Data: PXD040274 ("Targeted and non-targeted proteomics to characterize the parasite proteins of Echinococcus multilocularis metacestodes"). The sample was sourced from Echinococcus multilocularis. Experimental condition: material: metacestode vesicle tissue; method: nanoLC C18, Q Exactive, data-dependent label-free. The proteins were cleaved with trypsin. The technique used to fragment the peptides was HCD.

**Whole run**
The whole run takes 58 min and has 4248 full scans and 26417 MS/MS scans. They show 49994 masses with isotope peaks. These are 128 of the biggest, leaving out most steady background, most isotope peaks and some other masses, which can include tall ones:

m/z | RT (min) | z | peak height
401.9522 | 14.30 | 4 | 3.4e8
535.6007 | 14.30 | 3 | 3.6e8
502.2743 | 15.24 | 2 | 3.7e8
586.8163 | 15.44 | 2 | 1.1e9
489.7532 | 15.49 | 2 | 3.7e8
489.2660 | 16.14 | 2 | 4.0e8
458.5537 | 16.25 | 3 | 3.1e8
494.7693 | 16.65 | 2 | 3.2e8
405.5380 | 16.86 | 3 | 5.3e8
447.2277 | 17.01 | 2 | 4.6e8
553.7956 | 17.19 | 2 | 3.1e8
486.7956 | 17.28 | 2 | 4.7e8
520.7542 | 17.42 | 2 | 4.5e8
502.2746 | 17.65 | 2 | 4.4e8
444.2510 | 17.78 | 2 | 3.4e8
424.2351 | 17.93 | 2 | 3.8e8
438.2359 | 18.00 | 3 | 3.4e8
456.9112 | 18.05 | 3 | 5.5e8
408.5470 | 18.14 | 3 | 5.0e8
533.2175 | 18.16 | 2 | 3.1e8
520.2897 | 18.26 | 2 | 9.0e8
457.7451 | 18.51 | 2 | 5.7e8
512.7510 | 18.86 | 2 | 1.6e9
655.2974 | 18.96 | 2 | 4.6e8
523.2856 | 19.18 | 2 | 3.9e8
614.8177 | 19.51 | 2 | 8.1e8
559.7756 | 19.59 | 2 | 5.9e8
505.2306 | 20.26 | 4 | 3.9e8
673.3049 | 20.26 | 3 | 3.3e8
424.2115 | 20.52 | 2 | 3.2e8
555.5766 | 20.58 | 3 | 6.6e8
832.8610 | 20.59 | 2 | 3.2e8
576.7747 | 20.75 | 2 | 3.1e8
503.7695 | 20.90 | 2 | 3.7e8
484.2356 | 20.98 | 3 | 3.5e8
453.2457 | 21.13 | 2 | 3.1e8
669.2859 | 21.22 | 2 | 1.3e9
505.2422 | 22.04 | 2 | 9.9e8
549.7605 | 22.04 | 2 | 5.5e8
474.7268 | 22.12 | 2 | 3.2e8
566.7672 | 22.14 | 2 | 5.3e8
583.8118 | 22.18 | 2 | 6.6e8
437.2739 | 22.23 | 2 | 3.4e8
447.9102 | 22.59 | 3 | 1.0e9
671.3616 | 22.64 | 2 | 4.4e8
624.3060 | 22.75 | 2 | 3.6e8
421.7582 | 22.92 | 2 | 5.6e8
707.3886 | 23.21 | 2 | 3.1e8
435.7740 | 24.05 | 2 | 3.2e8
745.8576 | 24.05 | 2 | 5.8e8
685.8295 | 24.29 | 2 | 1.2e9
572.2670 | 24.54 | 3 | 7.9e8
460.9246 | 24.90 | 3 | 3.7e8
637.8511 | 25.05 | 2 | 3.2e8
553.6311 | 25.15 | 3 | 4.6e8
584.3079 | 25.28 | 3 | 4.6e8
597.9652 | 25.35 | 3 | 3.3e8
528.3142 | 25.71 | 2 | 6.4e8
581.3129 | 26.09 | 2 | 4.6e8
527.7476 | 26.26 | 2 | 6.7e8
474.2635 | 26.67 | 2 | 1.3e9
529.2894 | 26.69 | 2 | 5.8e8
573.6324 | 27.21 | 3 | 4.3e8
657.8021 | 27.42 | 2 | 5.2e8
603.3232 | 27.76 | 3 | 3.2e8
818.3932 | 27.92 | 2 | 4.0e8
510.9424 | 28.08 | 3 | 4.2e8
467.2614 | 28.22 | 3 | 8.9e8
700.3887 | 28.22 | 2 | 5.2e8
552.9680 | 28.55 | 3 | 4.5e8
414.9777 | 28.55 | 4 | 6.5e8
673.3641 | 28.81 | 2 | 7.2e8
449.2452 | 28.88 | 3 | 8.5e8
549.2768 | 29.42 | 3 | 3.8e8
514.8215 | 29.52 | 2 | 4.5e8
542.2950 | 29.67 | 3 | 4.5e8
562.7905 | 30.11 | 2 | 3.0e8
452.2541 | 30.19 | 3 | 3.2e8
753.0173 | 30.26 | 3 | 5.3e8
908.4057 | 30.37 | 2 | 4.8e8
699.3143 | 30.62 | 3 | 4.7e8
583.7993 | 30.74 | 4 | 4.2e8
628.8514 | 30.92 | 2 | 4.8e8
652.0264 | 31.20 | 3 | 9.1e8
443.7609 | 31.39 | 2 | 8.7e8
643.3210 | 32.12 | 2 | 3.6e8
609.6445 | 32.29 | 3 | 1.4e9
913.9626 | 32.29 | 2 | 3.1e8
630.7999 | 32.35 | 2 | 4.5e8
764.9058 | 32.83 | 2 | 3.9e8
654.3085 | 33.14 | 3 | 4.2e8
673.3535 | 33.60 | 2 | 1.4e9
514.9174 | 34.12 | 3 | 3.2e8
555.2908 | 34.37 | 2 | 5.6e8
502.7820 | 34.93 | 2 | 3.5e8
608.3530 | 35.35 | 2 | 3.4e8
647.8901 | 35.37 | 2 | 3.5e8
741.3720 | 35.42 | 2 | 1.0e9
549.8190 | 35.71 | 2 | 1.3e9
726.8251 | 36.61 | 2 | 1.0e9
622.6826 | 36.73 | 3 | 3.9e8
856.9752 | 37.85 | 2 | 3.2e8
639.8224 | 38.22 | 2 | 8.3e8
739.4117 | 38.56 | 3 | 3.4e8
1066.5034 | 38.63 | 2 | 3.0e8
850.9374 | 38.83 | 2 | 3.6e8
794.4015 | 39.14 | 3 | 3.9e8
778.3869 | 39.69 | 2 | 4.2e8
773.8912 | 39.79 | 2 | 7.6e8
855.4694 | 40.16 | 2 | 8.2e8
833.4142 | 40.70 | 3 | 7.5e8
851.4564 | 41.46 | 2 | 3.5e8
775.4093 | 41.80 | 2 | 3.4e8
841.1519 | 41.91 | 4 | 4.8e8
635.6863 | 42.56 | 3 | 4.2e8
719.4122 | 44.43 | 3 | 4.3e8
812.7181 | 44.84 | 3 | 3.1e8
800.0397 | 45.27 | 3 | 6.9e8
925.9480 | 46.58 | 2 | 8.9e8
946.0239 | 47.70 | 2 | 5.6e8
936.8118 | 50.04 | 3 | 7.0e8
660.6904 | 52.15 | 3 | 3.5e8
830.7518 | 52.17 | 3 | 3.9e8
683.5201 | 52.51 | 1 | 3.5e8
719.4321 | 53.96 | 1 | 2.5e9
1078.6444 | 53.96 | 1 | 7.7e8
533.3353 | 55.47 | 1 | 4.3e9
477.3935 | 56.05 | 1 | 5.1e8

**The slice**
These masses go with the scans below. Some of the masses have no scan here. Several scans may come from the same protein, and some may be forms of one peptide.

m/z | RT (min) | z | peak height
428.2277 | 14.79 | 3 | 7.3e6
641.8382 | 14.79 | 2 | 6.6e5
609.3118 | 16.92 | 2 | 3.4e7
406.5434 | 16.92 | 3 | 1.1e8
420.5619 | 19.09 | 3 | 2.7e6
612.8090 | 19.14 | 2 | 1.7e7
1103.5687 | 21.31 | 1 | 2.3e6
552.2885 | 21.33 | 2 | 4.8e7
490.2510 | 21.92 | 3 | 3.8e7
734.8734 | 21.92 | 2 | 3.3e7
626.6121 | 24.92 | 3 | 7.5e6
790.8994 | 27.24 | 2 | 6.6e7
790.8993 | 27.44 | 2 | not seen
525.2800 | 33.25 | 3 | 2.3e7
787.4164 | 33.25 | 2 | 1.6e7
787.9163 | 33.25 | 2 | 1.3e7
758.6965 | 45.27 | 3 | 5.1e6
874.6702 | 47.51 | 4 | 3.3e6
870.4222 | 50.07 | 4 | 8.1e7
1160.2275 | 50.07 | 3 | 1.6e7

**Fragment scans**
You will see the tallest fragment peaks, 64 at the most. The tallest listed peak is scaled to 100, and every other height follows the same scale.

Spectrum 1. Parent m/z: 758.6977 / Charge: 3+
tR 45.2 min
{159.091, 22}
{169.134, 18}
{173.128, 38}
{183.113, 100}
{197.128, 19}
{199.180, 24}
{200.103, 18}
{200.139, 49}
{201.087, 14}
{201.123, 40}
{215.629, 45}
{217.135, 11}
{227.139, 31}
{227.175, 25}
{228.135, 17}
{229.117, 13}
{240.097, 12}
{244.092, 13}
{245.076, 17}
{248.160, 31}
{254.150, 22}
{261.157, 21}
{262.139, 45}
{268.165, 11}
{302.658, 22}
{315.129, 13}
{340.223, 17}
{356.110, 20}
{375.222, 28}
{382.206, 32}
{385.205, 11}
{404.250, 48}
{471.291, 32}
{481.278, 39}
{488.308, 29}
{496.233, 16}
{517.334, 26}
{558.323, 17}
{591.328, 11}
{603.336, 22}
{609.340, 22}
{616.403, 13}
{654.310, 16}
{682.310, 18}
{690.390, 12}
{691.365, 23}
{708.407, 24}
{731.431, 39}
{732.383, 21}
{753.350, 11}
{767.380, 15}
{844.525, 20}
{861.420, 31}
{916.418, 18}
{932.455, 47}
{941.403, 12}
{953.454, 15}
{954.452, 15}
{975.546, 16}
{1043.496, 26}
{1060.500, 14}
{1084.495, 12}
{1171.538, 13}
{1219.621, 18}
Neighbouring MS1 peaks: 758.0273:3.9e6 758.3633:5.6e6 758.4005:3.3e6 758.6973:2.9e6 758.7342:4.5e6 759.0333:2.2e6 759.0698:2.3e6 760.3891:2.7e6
Sequences that fit:
* LSAPFHNWMQQAEEDLLDK isolated at M+2 [0.99]
Source protein: Alpha actinin sarcomeric (EmuJ_000856100, A0A068Y8Y2)
Explained peaks:
Imm-W 159.091
a2 173.128
b2-H2O 183.113
b2 201.123
b3-H2O 254.150
y2 262.139
y3 375.222
y4 488.308
int PFHN 496.233
y5 603.336
int PFHNW 682.310
y6 732.383
y12++ 753.350
b7 767.380
y7 861.420
y8 932.455
b8 953.454
b8 iso1 954.452
y9-NH3 1043.496
y9 1060.500
b9 1084.495
y10-NH3 1171.538

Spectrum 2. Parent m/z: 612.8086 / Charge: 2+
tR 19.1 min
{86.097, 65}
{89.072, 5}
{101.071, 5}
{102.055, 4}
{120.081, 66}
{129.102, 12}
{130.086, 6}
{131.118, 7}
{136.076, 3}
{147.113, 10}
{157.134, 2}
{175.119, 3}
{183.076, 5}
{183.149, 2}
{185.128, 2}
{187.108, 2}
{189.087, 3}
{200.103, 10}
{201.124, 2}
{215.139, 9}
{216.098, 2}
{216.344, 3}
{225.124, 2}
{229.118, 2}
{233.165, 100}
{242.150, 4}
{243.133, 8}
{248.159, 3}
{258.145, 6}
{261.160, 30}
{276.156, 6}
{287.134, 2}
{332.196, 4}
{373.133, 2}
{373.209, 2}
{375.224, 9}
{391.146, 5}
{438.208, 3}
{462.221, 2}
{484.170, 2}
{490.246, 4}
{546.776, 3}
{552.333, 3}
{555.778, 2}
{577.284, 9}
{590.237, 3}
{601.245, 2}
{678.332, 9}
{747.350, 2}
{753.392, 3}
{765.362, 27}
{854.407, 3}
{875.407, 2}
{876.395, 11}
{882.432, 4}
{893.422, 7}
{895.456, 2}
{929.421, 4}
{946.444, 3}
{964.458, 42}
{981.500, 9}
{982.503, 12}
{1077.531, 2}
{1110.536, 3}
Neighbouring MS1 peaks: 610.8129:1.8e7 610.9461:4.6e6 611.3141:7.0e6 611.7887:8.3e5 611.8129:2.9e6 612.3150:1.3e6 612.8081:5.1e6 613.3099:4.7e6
Sequences that fit:
* FIAQSTSDVEK [0.99]
Source protein: Alpha actinin sarcomeric (EmuJ_000856100, A0A068Y8Y2)
Explained peaks:
Imm-L/I 86.097
Imm-Q 101.071
Imm-E 102.055
Imm-F 120.081
y1-H2O 129.102
y1-NH3 130.086
y1 147.113
int IA-CO 157.134
int IA 185.128
int ST 189.087
int AQ 200.103
int VE-CO 201.124
int QS 216.098
int VE 229.118
a2 233.165
y2-H2O 258.145
b2 261.160
y2 276.156
int AQS 287.134
b3 332.196
y3 375.224
int STSD 391.146
y8-H2O++ 438.208
y4 490.246
y5 577.284
y6 678.332
y7-H2O 747.350
y7 765.362
y8-H2O 875.407
y8-NH3 876.395
y8 893.422
y9-H2O 946.444
y9 964.458
Probably mixed in: IEVEYRGETK (2+, m/z 612.32): b2 243.133, y2 248.159, y6 753.392, y7 882.432, y8 981.500, y9 1110.536

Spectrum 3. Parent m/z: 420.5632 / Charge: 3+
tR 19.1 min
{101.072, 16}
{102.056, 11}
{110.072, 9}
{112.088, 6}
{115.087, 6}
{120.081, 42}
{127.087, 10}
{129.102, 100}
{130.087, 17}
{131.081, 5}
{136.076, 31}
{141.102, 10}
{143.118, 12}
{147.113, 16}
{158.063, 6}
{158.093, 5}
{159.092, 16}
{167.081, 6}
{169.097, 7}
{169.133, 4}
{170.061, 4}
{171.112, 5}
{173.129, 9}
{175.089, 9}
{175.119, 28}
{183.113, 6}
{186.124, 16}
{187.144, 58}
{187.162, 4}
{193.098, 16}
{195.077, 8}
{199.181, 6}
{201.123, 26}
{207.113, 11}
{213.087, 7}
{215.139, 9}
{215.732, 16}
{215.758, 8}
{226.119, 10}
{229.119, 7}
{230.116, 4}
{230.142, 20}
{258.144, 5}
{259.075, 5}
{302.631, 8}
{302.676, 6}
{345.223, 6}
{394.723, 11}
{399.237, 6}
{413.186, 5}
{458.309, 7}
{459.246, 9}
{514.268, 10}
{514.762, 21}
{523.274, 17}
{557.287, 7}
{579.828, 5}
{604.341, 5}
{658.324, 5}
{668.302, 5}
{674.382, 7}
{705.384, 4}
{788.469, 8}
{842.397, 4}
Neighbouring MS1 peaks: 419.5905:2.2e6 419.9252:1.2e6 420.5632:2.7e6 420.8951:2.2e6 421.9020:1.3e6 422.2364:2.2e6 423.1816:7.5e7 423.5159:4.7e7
Sequences that fit:
* TLQELTDQRR [0.75]
* other [0.25]
Source protein: Alpha actinin sarcomeric (EmuJ_000856100, A0A068Y8Y2), if the peptide is right
Explained peaks:
Imm-Q 101.072
Imm-E 102.056
Imm-R-NH3 112.088
y1-NH3 158.093
y1 175.119
a2 187.144
b2 215.139
y3++ 230.142
y6++ 394.723
y7++ 459.246
y8-H2O++ 514.268
y8-NH3++ 514.762
y8++ 523.274
y4-NH3 557.287
y5-NH3 658.324

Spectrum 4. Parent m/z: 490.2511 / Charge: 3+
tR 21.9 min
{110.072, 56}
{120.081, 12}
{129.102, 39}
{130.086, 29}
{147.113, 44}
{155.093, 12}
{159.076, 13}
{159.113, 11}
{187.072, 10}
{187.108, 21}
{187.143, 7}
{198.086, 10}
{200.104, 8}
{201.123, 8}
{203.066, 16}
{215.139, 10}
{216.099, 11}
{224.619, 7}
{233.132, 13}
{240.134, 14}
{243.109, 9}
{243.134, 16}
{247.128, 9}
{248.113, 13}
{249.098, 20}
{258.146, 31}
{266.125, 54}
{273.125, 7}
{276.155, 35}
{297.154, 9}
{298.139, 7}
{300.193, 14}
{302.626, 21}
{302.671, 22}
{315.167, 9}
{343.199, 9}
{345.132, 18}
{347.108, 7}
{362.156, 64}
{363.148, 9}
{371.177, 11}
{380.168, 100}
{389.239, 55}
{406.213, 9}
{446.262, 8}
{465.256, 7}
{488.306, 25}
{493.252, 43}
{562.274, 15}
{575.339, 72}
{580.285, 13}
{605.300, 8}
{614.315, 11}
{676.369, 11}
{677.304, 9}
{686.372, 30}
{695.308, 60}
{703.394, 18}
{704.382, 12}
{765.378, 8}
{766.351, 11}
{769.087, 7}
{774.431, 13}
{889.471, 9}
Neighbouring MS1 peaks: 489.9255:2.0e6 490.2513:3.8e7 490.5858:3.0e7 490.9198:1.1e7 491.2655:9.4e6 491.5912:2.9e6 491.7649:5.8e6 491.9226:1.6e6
Sequences that fit:
* HQNLSDAQSVLEK [0.99]
Source protein: Alpha actinin sarcomeric (EmuJ_000856100, A0A068Y8Y2)
Explained peaks:
Imm-H 110.072
y1-H2O 129.102
y1-NH3 130.086
y1 147.113
int DA-CO 159.076
int SV-CO 159.113
int DA 187.072
int SV 187.108
int QS-H2O 198.086
int AQ 200.104
int LS 201.123
int SD 203.066
int LE-CO 215.139
int QS 216.099
int QN 243.109
int LE 243.134
b4++ 247.128
b2-H2O 248.113
b2-NH3 249.098
y2-H2O 258.146
b2 266.125
y2 276.155
int NLS-H2O 297.154
int SVL 300.193
int NLS 315.167
y6-H2O++ 343.199
b3-H2O 362.156
b3 380.168
y3 389.239
a4 465.256
y4 488.306
b4 493.252
b5-H2O 562.274
y5 575.339
b5 580.285
b6-H2O 677.304
y6-NH3 686.372
b6 695.308
y6 703.394
b7 766.351
y7 774.431
y8 889.471

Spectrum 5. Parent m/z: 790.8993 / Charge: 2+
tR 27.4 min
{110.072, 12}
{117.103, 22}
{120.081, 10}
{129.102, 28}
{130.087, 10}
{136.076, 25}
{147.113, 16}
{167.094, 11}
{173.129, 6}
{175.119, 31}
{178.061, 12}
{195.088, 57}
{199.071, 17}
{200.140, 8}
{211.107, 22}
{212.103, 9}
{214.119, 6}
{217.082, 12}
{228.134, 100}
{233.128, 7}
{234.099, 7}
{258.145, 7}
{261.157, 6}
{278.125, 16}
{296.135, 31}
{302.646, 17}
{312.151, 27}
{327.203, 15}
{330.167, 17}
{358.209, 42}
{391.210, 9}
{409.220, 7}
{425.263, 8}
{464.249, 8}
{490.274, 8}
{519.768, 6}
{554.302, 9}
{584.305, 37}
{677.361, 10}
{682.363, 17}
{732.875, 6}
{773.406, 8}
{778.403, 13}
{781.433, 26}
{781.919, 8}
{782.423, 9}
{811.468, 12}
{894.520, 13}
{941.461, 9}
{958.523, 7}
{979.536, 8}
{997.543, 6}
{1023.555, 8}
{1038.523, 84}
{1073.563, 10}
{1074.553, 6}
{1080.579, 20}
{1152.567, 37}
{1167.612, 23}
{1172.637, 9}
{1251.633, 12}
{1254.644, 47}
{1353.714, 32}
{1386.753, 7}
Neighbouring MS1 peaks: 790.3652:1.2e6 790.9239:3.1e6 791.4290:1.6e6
Sequences that fit:
* ESIVNPYTNVTTSR [0.99]
Source protein: Alpha actinin sarcomeric (EmuJ_000856100, A0A068Y8Y2)
Explained peaks:
Imm-Y 136.076
y1 175.119
b2-H2O 199.071
b2 217.082
int IVN 327.203
b3 330.167
y4 464.249
y9++ 519.768
y6 677.361
y7 778.403
y9 1038.523
y10 1152.567
y11 1251.633
Probably mixed in: GHTLVDFKVPEPNK (2+, m/z 790.93): y1 147.113, b2 195.088, y2 261.157, b3 296.135, y3 358.209, b4 409.220, y5 584.305, y7 811.468, b9 997.543, y9 1073.563, y10 1172.637

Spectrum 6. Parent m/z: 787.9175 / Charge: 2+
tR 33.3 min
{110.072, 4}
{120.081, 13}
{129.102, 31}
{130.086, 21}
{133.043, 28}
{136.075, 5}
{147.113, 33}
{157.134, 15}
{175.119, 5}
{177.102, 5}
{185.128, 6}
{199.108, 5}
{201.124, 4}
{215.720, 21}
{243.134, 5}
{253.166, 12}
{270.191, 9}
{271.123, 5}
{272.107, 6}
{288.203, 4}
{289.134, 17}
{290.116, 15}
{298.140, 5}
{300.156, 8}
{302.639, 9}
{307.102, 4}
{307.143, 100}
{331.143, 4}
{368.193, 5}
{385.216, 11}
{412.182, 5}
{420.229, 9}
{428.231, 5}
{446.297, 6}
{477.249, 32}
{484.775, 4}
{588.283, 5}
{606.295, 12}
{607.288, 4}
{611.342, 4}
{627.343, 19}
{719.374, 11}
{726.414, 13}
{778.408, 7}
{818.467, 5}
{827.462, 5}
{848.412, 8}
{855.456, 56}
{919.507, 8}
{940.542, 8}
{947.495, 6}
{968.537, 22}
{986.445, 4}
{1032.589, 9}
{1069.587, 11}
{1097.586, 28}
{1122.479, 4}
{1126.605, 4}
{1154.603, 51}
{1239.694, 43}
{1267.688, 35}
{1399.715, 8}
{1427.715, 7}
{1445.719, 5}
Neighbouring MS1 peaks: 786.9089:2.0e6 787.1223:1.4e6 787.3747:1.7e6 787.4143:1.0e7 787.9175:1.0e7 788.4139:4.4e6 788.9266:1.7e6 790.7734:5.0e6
Sequences that fit:
* IRDLEVEIEGLC[Carbamidomethyl]K isolated at M+1 [0.99]
Source protein: Alpha actinin sarcomeric (EmuJ_000856100, A0A068Y8Y2)
Explained peaks:
y1-H2O 129.102
y1-NH3 130.086
Imm-C(cam) 133.043
y1 147.113
int LE 243.134
b2-NH3 253.166
b2 270.191
y2-H2O 289.134
y2-NH3 290.116
int IEG 300.156
y2 307.143
int GLC[Carbamidomethyl] 331.143
b3-NH3 368.193
b3 385.216
y3 420.229
b7++ 428.231
y4 477.249
b8++ 484.775
y5-H2O 588.283
y5 606.295
b5 627.343
y6 719.374
b6 726.414
precursor-H2O++ 778.408
a7 827.462
y7 848.412
b7 855.456
a8 940.542
y8 947.495
b8 968.537
a9 1069.587
b9 1097.586
a10 1126.605
b10 1154.603
a11 1239.694
b11 1267.688
a12 1399.715
b12 1427.715

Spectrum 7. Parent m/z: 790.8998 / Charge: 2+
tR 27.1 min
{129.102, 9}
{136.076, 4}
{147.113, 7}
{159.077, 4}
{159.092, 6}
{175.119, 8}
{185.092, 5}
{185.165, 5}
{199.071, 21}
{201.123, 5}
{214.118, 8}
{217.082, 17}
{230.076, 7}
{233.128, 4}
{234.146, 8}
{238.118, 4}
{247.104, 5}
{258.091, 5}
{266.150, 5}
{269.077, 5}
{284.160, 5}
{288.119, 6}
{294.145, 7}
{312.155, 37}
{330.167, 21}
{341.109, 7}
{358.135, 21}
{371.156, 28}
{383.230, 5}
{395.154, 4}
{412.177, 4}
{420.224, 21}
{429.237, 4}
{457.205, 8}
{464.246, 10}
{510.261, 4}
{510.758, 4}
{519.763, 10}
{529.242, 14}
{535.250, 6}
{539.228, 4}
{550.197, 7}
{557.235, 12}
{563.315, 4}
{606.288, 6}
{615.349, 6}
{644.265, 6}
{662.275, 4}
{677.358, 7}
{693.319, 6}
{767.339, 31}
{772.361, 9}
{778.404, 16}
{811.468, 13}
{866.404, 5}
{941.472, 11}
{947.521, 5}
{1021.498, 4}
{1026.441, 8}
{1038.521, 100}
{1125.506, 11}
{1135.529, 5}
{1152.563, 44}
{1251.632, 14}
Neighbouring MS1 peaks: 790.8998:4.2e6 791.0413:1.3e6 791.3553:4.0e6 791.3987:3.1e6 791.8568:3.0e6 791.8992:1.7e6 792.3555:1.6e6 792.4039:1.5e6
The same precursor as scan 5 and at about the same time. Recurring here: that scan's y1, y4, y6, y7, y9, y9++, y10 and y11.
Sequences that fit:
* ESIVNPYTNVTTSR [0.99]
Source protein: Alpha actinin sarcomeric (EmuJ_000856100, A0A068Y8Y2)
Explained peaks:
Imm-Y 136.076
y1 175.119
b2-H2O 199.071
int SI 201.123
int VN 214.118
b2 217.082
b3-H2O 312.155
b3 330.167
b4 429.237
y4 464.246
y9-H2O++ 510.758
y9++ 519.763
y5 563.315
y6 677.358
y7 778.404
y8 941.472
y9-NH3 1021.498
y9 1038.521
y10-NH3 1135.529
y10 1152.563
y11 1251.632
Probably mixed in: DNQVVC[Carbamidomethyl]VPC[Carbamidomethyl]YEAK (2+, m/z 791.35): y1 147.113, b2 230.076, b3 358.135, b4 457.205, y6 767.339, y7 866.404, y8 1026.441, y9 1125.506

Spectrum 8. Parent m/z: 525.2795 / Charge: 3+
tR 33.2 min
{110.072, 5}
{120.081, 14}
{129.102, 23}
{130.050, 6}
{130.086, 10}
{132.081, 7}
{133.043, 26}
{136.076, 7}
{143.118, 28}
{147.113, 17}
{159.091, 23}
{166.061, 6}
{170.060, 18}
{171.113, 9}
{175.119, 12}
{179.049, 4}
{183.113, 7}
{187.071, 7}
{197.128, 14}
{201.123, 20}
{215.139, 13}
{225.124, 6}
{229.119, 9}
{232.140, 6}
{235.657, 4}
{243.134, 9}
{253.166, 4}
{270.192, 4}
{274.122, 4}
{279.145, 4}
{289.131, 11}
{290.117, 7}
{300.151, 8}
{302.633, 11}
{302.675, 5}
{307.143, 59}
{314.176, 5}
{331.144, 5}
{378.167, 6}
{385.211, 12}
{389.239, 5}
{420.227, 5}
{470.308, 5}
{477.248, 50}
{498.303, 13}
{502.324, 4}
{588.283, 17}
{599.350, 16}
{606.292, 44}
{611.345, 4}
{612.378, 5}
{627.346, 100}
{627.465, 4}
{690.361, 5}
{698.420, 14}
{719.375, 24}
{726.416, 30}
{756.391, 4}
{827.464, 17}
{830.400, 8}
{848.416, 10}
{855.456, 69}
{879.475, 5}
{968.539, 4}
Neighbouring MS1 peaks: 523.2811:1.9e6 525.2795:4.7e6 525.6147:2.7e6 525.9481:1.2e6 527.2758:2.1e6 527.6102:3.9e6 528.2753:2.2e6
Sequences that fit:
* IRDLEVEIEGLC[Carbamidomethyl]K [0.99]
Source protein: Alpha actinin sarcomeric (EmuJ_000856100, A0A068Y8Y2)
Explained peaks:
y1-H2O 129.102
y1-NH3 130.086
Imm-C(cam) 133.043
int GL-CO 143.118
y1 147.113
int GL 171.113
int EG 187.071
int DL-CO 201.123
int LE-CO 215.139
int LE-H2O 225.124
int DL 229.119
int LE 243.134
b2-NH3 253.166
b2 270.192
int LC[Carbamidomethyl] 274.122
y2-H2O 289.131
y2-NH3 290.117
y2 307.143
b5++ 314.176
int GLC[Carbamidomethyl] 331.144
y3 420.227
a4 470.308
y4 477.248
b4 498.303
y5-H2O 588.283
a5 599.350
y5 606.292
b5 627.346
a6 698.420
y6 719.375
b6 726.416
a7 827.464
y7-H2O 830.400
y7 848.416
b7 855.456
b8 968.539

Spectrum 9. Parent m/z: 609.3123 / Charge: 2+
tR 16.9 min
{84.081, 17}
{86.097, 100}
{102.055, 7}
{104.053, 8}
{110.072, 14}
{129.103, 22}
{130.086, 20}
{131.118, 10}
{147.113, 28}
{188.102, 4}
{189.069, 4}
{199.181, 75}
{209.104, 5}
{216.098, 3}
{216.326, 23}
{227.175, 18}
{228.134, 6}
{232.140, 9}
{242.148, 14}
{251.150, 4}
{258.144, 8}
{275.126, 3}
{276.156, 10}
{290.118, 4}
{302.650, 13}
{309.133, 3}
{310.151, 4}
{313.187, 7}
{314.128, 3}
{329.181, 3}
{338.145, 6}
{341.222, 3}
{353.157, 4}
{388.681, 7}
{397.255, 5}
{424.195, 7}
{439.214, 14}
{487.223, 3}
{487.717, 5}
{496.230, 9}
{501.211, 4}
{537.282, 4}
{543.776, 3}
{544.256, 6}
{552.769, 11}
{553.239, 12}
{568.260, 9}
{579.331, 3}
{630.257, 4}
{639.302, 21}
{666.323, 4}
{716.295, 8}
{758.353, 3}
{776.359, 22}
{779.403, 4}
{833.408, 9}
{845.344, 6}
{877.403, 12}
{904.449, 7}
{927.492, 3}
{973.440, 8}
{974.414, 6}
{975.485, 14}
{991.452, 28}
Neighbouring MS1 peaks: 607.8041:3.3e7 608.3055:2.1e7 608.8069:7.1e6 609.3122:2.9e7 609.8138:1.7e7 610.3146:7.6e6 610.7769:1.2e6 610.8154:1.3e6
Sequences that fit:
* LINTHAEYEK [0.99]
Source protein: Alpha actinin sarcomeric (EmuJ_000856100, A0A068Y8Y2)
Explained peaks:
Imm-K-NH3 84.081
Imm-L/I 86.097
Imm-E 102.055
Imm-H 110.072
y1-H2O 129.103
y1-NH3 130.086
y1 147.113
int NT-CO 188.102
a2 199.181
int HA 209.104
int NT 216.098
b2 227.175
int IN 228.134
y2-H2O 258.144
y2 276.156
int THA 310.151
int INT 329.181
int HAE 338.145
b3 341.222
int NTH 353.157
y6++ 388.681
int NTHA 424.195
y3 439.214
y8-H2O++ 487.223
y8-NH3++ 487.717
y8++ 496.230
int HAEY 501.211
y9-NH3++ 544.256
y9++ 552.769
y4 568.260
b5 579.331
y5 639.302
y6-H2O 758.353
y6 776.359
b7 779.403
y7 877.403
y8-H2O 973.440
y8-NH3 974.414
y8 991.452
Probably mixed in: IQAAGGTVTADGR (2+, m/z 608.82): y2 232.140, b2 242.148, b3 313.187, y9 833.408, y10 904.449, y11 975.485

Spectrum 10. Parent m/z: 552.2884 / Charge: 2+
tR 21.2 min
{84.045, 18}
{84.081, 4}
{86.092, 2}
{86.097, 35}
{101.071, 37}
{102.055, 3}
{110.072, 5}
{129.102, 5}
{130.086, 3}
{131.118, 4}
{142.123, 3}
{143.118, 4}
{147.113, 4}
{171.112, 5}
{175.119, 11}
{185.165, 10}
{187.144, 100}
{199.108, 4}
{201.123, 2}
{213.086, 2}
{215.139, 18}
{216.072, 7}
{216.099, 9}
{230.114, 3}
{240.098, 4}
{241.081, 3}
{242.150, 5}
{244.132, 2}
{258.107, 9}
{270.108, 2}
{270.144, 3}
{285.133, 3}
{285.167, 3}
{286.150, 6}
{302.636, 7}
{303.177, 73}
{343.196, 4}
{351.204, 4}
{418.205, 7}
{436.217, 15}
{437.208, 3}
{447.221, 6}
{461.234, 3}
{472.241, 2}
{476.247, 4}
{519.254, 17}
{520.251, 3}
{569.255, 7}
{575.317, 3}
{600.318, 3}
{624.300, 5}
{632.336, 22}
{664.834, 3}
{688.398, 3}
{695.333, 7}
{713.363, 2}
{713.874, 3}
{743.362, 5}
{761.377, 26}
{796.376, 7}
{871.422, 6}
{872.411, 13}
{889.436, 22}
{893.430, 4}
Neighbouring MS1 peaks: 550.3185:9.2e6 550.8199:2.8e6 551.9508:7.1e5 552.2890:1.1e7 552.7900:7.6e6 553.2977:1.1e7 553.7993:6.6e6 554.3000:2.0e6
Sequences that fit:
* TLQELTDQR [0.99]
Source protein: Alpha actinin sarcomeric (EmuJ_000856100, A0A068Y8Y2)
Explained peaks:
Imm-E-H2O 84.045
Imm-L/I 86.097
Imm-Q 101.071
Imm-E 102.055
y1 175.119
a2 187.144
b2 215.139
int QE-CO 230.114
int QE-H2O 240.098
int LQ 242.150
int QE 258.107
y2-H2O 285.167
y2-NH3 286.150
y2 303.177
b3 343.196
y3 418.205
y7-H2O++ 436.217
b4 472.241
y4 519.254
y5 632.336
y6-H2O 743.362
y6 761.377
y7-H2O 871.422
y7-NH3 872.411
y7 889.436

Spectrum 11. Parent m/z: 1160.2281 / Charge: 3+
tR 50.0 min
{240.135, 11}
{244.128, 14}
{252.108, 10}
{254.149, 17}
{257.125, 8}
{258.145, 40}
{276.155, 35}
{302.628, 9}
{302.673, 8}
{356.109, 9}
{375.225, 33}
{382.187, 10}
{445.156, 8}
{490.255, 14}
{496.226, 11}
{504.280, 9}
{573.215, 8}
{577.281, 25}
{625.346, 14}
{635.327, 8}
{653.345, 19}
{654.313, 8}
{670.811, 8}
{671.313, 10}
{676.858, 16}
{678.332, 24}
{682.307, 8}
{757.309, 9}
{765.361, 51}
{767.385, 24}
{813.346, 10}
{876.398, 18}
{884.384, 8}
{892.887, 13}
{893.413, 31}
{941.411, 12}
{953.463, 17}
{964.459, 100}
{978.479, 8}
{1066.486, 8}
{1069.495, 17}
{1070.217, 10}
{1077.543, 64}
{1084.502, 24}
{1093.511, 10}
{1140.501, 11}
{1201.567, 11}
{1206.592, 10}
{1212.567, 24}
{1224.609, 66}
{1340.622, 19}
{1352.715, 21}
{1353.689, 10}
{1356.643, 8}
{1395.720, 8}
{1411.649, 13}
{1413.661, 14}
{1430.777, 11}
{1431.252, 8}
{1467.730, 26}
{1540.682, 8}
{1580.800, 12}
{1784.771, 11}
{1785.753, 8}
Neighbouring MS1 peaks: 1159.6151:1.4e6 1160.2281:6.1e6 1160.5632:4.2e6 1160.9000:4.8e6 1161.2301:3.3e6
Sequences that fit:
* LSAPFHNWMQQAEEDLLDKFIAQSTSDVEK isolated at M+1 [0.99]
Source protein: Alpha actinin sarcomeric (EmuJ_000856100, A0A068Y8Y2)
Explained peaks:
int DK 244.128
int HN 252.108
b3-H2O 254.149
int QQ 257.125
y2-H2O 258.145
y2 276.155
y3 375.225
int PFH 382.187
int AEED 445.156
y4 490.255
int LDKF 504.280
y5 577.281
a6 625.346
b6-H2O 635.327
b6 653.345
b11++ 670.811
b11++ iso1 671.313
y12++ 676.858
y6 678.332
int PFHNW 682.307
y7 765.361
b7 767.385
int PFHNWM 813.346
y8-NH3 876.398
b15-NH3++ 884.384
b15++ 892.887
y8 893.413
b8 953.463
y9 964.459
b9-H2O 1066.486
y10 1077.543
b9 1084.502
y11-H2O 1206.592
b10 1212.567
y11 1224.609
b11 1340.622
y12 1352.715
b12 1411.649
y13 1467.730
b13 1540.682
y14 1580.800
b15 1784.771

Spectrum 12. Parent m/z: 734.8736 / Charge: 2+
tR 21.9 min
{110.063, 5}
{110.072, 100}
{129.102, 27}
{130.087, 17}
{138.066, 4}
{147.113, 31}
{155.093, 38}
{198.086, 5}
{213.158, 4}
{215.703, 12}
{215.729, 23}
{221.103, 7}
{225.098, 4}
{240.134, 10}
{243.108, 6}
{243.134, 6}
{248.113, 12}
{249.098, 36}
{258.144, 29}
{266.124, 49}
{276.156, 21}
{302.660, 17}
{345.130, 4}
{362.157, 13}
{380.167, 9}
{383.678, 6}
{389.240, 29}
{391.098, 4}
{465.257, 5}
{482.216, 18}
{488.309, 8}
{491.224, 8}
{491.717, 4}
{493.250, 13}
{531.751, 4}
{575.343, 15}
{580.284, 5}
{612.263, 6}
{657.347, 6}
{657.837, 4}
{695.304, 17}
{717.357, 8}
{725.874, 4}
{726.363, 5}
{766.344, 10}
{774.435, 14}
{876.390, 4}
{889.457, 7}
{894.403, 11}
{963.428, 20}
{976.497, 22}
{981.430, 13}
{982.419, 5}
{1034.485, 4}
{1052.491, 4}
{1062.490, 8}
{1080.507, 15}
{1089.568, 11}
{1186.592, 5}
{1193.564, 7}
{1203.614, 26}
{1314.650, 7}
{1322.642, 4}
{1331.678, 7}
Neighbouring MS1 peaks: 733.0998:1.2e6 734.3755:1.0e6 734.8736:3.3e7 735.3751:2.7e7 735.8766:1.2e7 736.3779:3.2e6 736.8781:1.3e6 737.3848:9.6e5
Same neutral mass as scan 4, at another charge and at about the same time. Shared peaks include scan 4's b7, y1, y2, y3, y4, y5, y7 and y8.
Sequences that fit:
* HQNLSDAQSVLEK [0.99]
Source protein: Alpha actinin sarcomeric (EmuJ_000856100, A0A068Y8Y2)
Explained peaks:
Imm-H 110.072
y1-H2O 129.102
y1-NH3 130.087
y1 147.113
int VL 213.158
int QN 243.108
int LE 243.134
b2-H2O 248.113
b2-NH3 249.098
y2-H2O 258.144
b2 266.124
y2 276.156
b3-H2O 362.157
b3 380.167
b7++ 383.678
y3 389.240
a4 465.257
b9-H2O++ 482.216
y4 488.309
b9++ 491.224
b4 493.250
b10-H2O++ 531.751
y5 575.343
b5 580.284
y12-H2O++ 657.347
y12-NH3++ 657.837
b6 695.304
precursor-H2O++ 725.874
precursor-NH3++ 726.363
b7 766.344
y7 774.435
b8-H2O 876.390
y8 889.457
b8 894.403
b9-H2O 963.428
y9 976.497
b9 981.430
b10-H2O 1062.490
b10 1080.507
y10 1089.568
y11-NH3 1186.592
y11 1203.614
y12-NH3 1314.650
b12 1322.642
y12 1331.678

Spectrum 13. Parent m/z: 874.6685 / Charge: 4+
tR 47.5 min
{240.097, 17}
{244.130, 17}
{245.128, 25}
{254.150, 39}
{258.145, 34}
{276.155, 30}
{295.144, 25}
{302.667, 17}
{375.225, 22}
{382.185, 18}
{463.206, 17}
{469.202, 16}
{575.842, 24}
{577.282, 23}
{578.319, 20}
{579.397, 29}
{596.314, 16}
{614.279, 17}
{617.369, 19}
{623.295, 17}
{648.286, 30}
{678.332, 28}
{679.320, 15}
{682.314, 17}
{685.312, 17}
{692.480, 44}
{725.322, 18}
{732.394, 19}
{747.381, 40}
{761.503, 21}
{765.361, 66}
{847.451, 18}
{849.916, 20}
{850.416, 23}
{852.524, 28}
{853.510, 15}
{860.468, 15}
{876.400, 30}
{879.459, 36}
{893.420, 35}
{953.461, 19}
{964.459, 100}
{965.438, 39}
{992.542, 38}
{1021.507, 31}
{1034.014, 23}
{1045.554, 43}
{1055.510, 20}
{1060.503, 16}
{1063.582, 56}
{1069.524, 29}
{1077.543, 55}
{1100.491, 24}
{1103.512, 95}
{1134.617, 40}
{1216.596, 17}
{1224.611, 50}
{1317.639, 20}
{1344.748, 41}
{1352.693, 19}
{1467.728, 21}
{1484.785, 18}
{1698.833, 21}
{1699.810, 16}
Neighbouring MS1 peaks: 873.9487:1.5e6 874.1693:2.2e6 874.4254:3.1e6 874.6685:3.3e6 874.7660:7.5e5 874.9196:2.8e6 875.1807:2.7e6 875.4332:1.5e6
Sequences that fit:
* LSAPFHNWM[Oxidation]QQAEEDLLDKFIAQSTSDVEK isolated at M+2 [0.60]
* LSAPFHNWM[Oxidation]QQ[Deamidated]AEEDLLDKFIAQSTSDVEK isolated at M+1 [0.20]
* LSAPFHNWM[Oxidation]Q[Deamidated]QAEEDLLDKFIAQSTSDVEK isolated at M+1 [0.15]
Source protein: Alpha actinin sarcomeric (EmuJ_000856100, A0A068Y8Y2)
Explained peaks (top candidate):
b3-H2O 254.150
y2-H2O 258.145
y2 276.155
y3 375.225
int PFH 382.185
y5 577.282
y6 678.332
int PFHNW 682.314
y7 765.361
y15++ 847.451
y8-NH3 876.400
y8 893.420
b8 953.461
y9 964.459
y18++ 1034.014
y10-NH3 1060.503
y19++ 1069.524
y10 1077.543
b9 1100.491
y11 1224.611
y12 1352.693
y13 1467.728

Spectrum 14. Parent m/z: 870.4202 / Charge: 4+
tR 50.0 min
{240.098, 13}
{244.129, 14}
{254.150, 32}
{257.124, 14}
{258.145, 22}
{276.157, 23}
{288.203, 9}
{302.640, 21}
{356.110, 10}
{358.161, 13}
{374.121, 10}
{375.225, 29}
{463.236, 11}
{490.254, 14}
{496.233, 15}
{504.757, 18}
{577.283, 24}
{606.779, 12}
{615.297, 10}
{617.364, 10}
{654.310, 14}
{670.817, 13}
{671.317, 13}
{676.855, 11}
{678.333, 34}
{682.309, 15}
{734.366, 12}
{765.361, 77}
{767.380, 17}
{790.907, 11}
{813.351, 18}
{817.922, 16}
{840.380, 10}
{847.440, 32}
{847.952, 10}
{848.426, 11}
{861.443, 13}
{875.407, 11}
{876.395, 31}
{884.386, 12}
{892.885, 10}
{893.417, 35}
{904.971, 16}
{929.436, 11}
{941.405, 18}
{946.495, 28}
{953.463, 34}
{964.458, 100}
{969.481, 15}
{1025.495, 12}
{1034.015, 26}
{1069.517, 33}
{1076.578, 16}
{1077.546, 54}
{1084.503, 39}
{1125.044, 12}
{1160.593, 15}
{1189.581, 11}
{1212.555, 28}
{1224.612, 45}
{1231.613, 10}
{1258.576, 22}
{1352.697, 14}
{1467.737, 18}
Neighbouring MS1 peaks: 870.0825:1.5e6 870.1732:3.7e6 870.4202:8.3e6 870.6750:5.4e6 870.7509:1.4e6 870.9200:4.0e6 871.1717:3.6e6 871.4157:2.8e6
Sequences that fit:
* LSAPFHNWMQQAEEDLLDKFIAQSTSDVEK isolated at M+1 [0.99]
Source protein: Alpha actinin sarcomeric (EmuJ_000856100, A0A068Y8Y2)
Explained peaks:
int DK 244.129
b3-H2O 254.150
int QQ 257.124
y2-H2O 258.145
y2 276.157
int EED-H2O 356.110
int EDL 358.161
int EED 374.121
y3 375.225
y4 490.254
int PFHN 496.233
y5 577.283
b10++ 606.779
b11++ 670.817
b11++ iso1 671.317
y12++ 676.855
y6 678.333
int PFHNW 682.309
y13++ 734.366
y7 765.361
b7 767.380
y14++ 790.907
int PFHNWM 813.351
y15++ 847.440
y8-H2O 875.407
y8-NH3 876.395
b15-NH3++ 884.386
b15++ 892.885
y8 893.417
y16++ 904.971
b8 953.463
y9 964.458
y17++ 969.481
y18-NH3++ 1025.495
y18++ 1034.015
y19++ 1069.517
y10 1077.546
b9 1084.503
y20-NH3++ 1125.044
b10 1212.555
y11 1224.612
y12 1352.697
y13 1467.737

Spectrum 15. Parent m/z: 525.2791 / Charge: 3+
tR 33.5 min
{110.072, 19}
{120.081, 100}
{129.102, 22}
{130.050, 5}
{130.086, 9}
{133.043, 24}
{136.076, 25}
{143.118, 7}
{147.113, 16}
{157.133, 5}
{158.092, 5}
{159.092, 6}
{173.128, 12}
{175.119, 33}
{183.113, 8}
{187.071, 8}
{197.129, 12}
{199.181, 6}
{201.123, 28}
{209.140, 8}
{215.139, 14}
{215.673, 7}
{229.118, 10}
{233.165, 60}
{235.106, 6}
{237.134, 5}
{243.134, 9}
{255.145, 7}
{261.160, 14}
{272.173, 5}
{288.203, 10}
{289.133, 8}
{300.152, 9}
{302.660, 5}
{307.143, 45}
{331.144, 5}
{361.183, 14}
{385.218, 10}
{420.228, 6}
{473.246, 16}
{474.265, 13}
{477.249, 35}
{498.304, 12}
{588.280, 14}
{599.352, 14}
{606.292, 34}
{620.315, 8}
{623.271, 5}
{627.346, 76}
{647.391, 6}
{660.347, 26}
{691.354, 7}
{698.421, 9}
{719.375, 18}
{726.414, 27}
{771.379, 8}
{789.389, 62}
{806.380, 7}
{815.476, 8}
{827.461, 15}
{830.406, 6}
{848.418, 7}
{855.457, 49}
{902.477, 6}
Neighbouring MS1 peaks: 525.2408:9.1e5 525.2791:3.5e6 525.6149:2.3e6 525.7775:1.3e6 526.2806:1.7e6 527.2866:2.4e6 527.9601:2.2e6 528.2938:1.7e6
Same precursor as scan 8 and at about the same time. Recurring here: scan 8's b7, y1, y2, y3, y4, y5, y6 and y7.
Sequences that fit:
* IRDLEVEIEGLC[Carbamidomethyl]K [0.99]
Source protein: Alpha actinin sarcomeric (EmuJ_000856100, A0A068Y8Y2)
Explained peaks:
y1-H2O 129.102
y1-NH3 130.086
Imm-C(cam) 133.043
y1 147.113
y2-H2O 289.133
y2 307.143
int GLC[Carbamidomethyl] 331.144
b3 385.218
y3 420.228
y4 477.249
b4 498.304
y5-H2O 588.280
a5 599.352
y5 606.292
b5 627.346
a6 698.421
y6 719.375
b6 726.414
a7 827.461
y7-H2O 830.406
y7 848.418
b7 855.457

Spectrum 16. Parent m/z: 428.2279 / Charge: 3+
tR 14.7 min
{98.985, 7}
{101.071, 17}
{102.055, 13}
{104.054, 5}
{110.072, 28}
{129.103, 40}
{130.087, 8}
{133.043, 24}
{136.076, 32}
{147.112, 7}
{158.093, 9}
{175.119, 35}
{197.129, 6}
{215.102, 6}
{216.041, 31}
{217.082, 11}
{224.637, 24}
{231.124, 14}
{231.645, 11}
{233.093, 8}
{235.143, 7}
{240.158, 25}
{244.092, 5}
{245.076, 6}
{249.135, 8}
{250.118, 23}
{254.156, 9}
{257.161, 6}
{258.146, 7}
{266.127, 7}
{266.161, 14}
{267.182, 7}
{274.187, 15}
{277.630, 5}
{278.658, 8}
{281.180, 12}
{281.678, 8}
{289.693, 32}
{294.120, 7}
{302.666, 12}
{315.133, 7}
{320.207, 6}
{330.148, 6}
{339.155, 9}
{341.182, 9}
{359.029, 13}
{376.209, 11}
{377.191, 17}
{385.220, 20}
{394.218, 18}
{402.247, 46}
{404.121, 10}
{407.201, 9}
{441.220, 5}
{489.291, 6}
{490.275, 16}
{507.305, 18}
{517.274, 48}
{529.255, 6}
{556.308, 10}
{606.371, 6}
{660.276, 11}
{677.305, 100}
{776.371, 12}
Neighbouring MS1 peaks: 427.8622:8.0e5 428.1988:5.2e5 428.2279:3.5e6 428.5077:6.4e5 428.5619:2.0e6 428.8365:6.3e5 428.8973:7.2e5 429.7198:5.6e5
Sequences that fit:
* KHQLVC[Carbamidomethyl]DQVR [0.99]
Source protein: Alpha actinin sarcomeric (EmuJ_000856100, A0A068Y8Y2)
Explained peaks:
Imm-Q 101.071
Imm-H 110.072
Imm-C(cam) 133.043
y1-NH3 158.093
y1 175.119
int DQ 244.092
b2-NH3 249.135
b4++ 254.156
y2-NH3 257.161
b2 266.161
y2 274.187
y5-H2O++ 330.148
y5++ 339.155
b3-H2O 376.209
b3-NH3 377.191
y3-NH3 385.220
b3 394.218
y3 402.247
int C[Carbamidomethyl]DQ 404.121
b7++ 441.220
b4-H2O 489.291
b4-NH3 490.275
b4 507.305
y4 517.274
b5 606.371
y5-NH3 660.276
y5 677.305
y6 776.371

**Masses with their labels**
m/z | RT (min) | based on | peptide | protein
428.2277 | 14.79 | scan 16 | KHQLVC[Carbamidomethyl]DQVR | Alpha actinin sarcomeric (A0A068Y8Y2)
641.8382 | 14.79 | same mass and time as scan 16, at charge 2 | KHQLVC[Carbamidomethyl]DQVR | Alpha actinin sarcomeric (A0A068Y8Y2)
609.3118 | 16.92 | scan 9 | LINTHAEYEK | Alpha actinin sarcomeric (A0A068Y8Y2)
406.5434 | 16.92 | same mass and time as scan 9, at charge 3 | LINTHAEYEK | Alpha actinin sarcomeric (A0A068Y8Y2)
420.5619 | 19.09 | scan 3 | TLQELTDQRR (uncertain) | Alpha actinin sarcomeric (A0A068Y8Y2), if the peptide is right
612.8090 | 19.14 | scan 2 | FIAQSTSDVEK | Alpha actinin sarcomeric (A0A068Y8Y2)
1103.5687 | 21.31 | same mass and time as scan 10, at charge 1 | TLQELTDQR | Alpha actinin sarcomeric (A0A068Y8Y2)
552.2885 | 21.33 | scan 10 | TLQELTDQR | Alpha actinin sarcomeric (A0A068Y8Y2)
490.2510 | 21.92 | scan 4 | HQNLSDAQSVLEK | Alpha actinin sarcomeric (A0A068Y8Y2)
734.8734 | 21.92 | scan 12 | HQNLSDAQSVLEK | Alpha actinin sarcomeric (A0A068Y8Y2)
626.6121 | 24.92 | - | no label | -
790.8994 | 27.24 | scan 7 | ESIVNPYTNVTTSR | Alpha actinin sarcomeric (A0A068Y8Y2)
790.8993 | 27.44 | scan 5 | ESIVNPYTNVTTSR | Alpha actinin sarcomeric (A0A068Y8Y2)
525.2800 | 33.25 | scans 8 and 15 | IRDLEVEIEGLC[Carbamidomethyl]K | Alpha actinin sarcomeric (A0A068Y8Y2)
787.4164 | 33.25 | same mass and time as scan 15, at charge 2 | IRDLEVEIEGLC[Carbamidomethyl]K | Alpha actinin sarcomeric (A0A068Y8Y2)
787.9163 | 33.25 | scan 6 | IRDLEVEIEGLC[Carbamidomethyl]K isolated at M+1 | Alpha actinin sarcomeric (A0A068Y8Y2)
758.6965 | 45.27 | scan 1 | LSAPFHNWMQQAEEDLLDK isolated at M+2 | Alpha actinin sarcomeric (A0A068Y8Y2)
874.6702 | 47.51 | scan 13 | LSAPFHNWM[Oxidation]QQAEEDLLDKFIAQSTSDVEK isolated at M+2 (uncertain) | Alpha actinin sarcomeric (A0A068Y8Y2)
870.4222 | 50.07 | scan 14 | LSAPFHNWMQQAEEDLLDKFIAQSTSDVEK isolated at M+1 | Alpha actinin sarcomeric (A0A068Y8Y2)
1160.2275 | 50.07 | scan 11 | LSAPFHNWMQQAEEDLLDKFIAQSTSDVEK isolated at M+1 | Alpha actinin sarcomeric (A0A068Y8Y2)

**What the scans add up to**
- Scans 1, 2, 4, 5, 6, 7, 8, 9, 10, 11, 12, 13, 14, 15 and 16: 9 peptides of Alpha actinin sarcomeric (EmuJ_000856100, A0A068Y8Y2). These scans cover residues 507-519, 530-569, 581-593, 598-611, 618-626 and 635-644 of its 958 residues. Scan 3 may belong here too.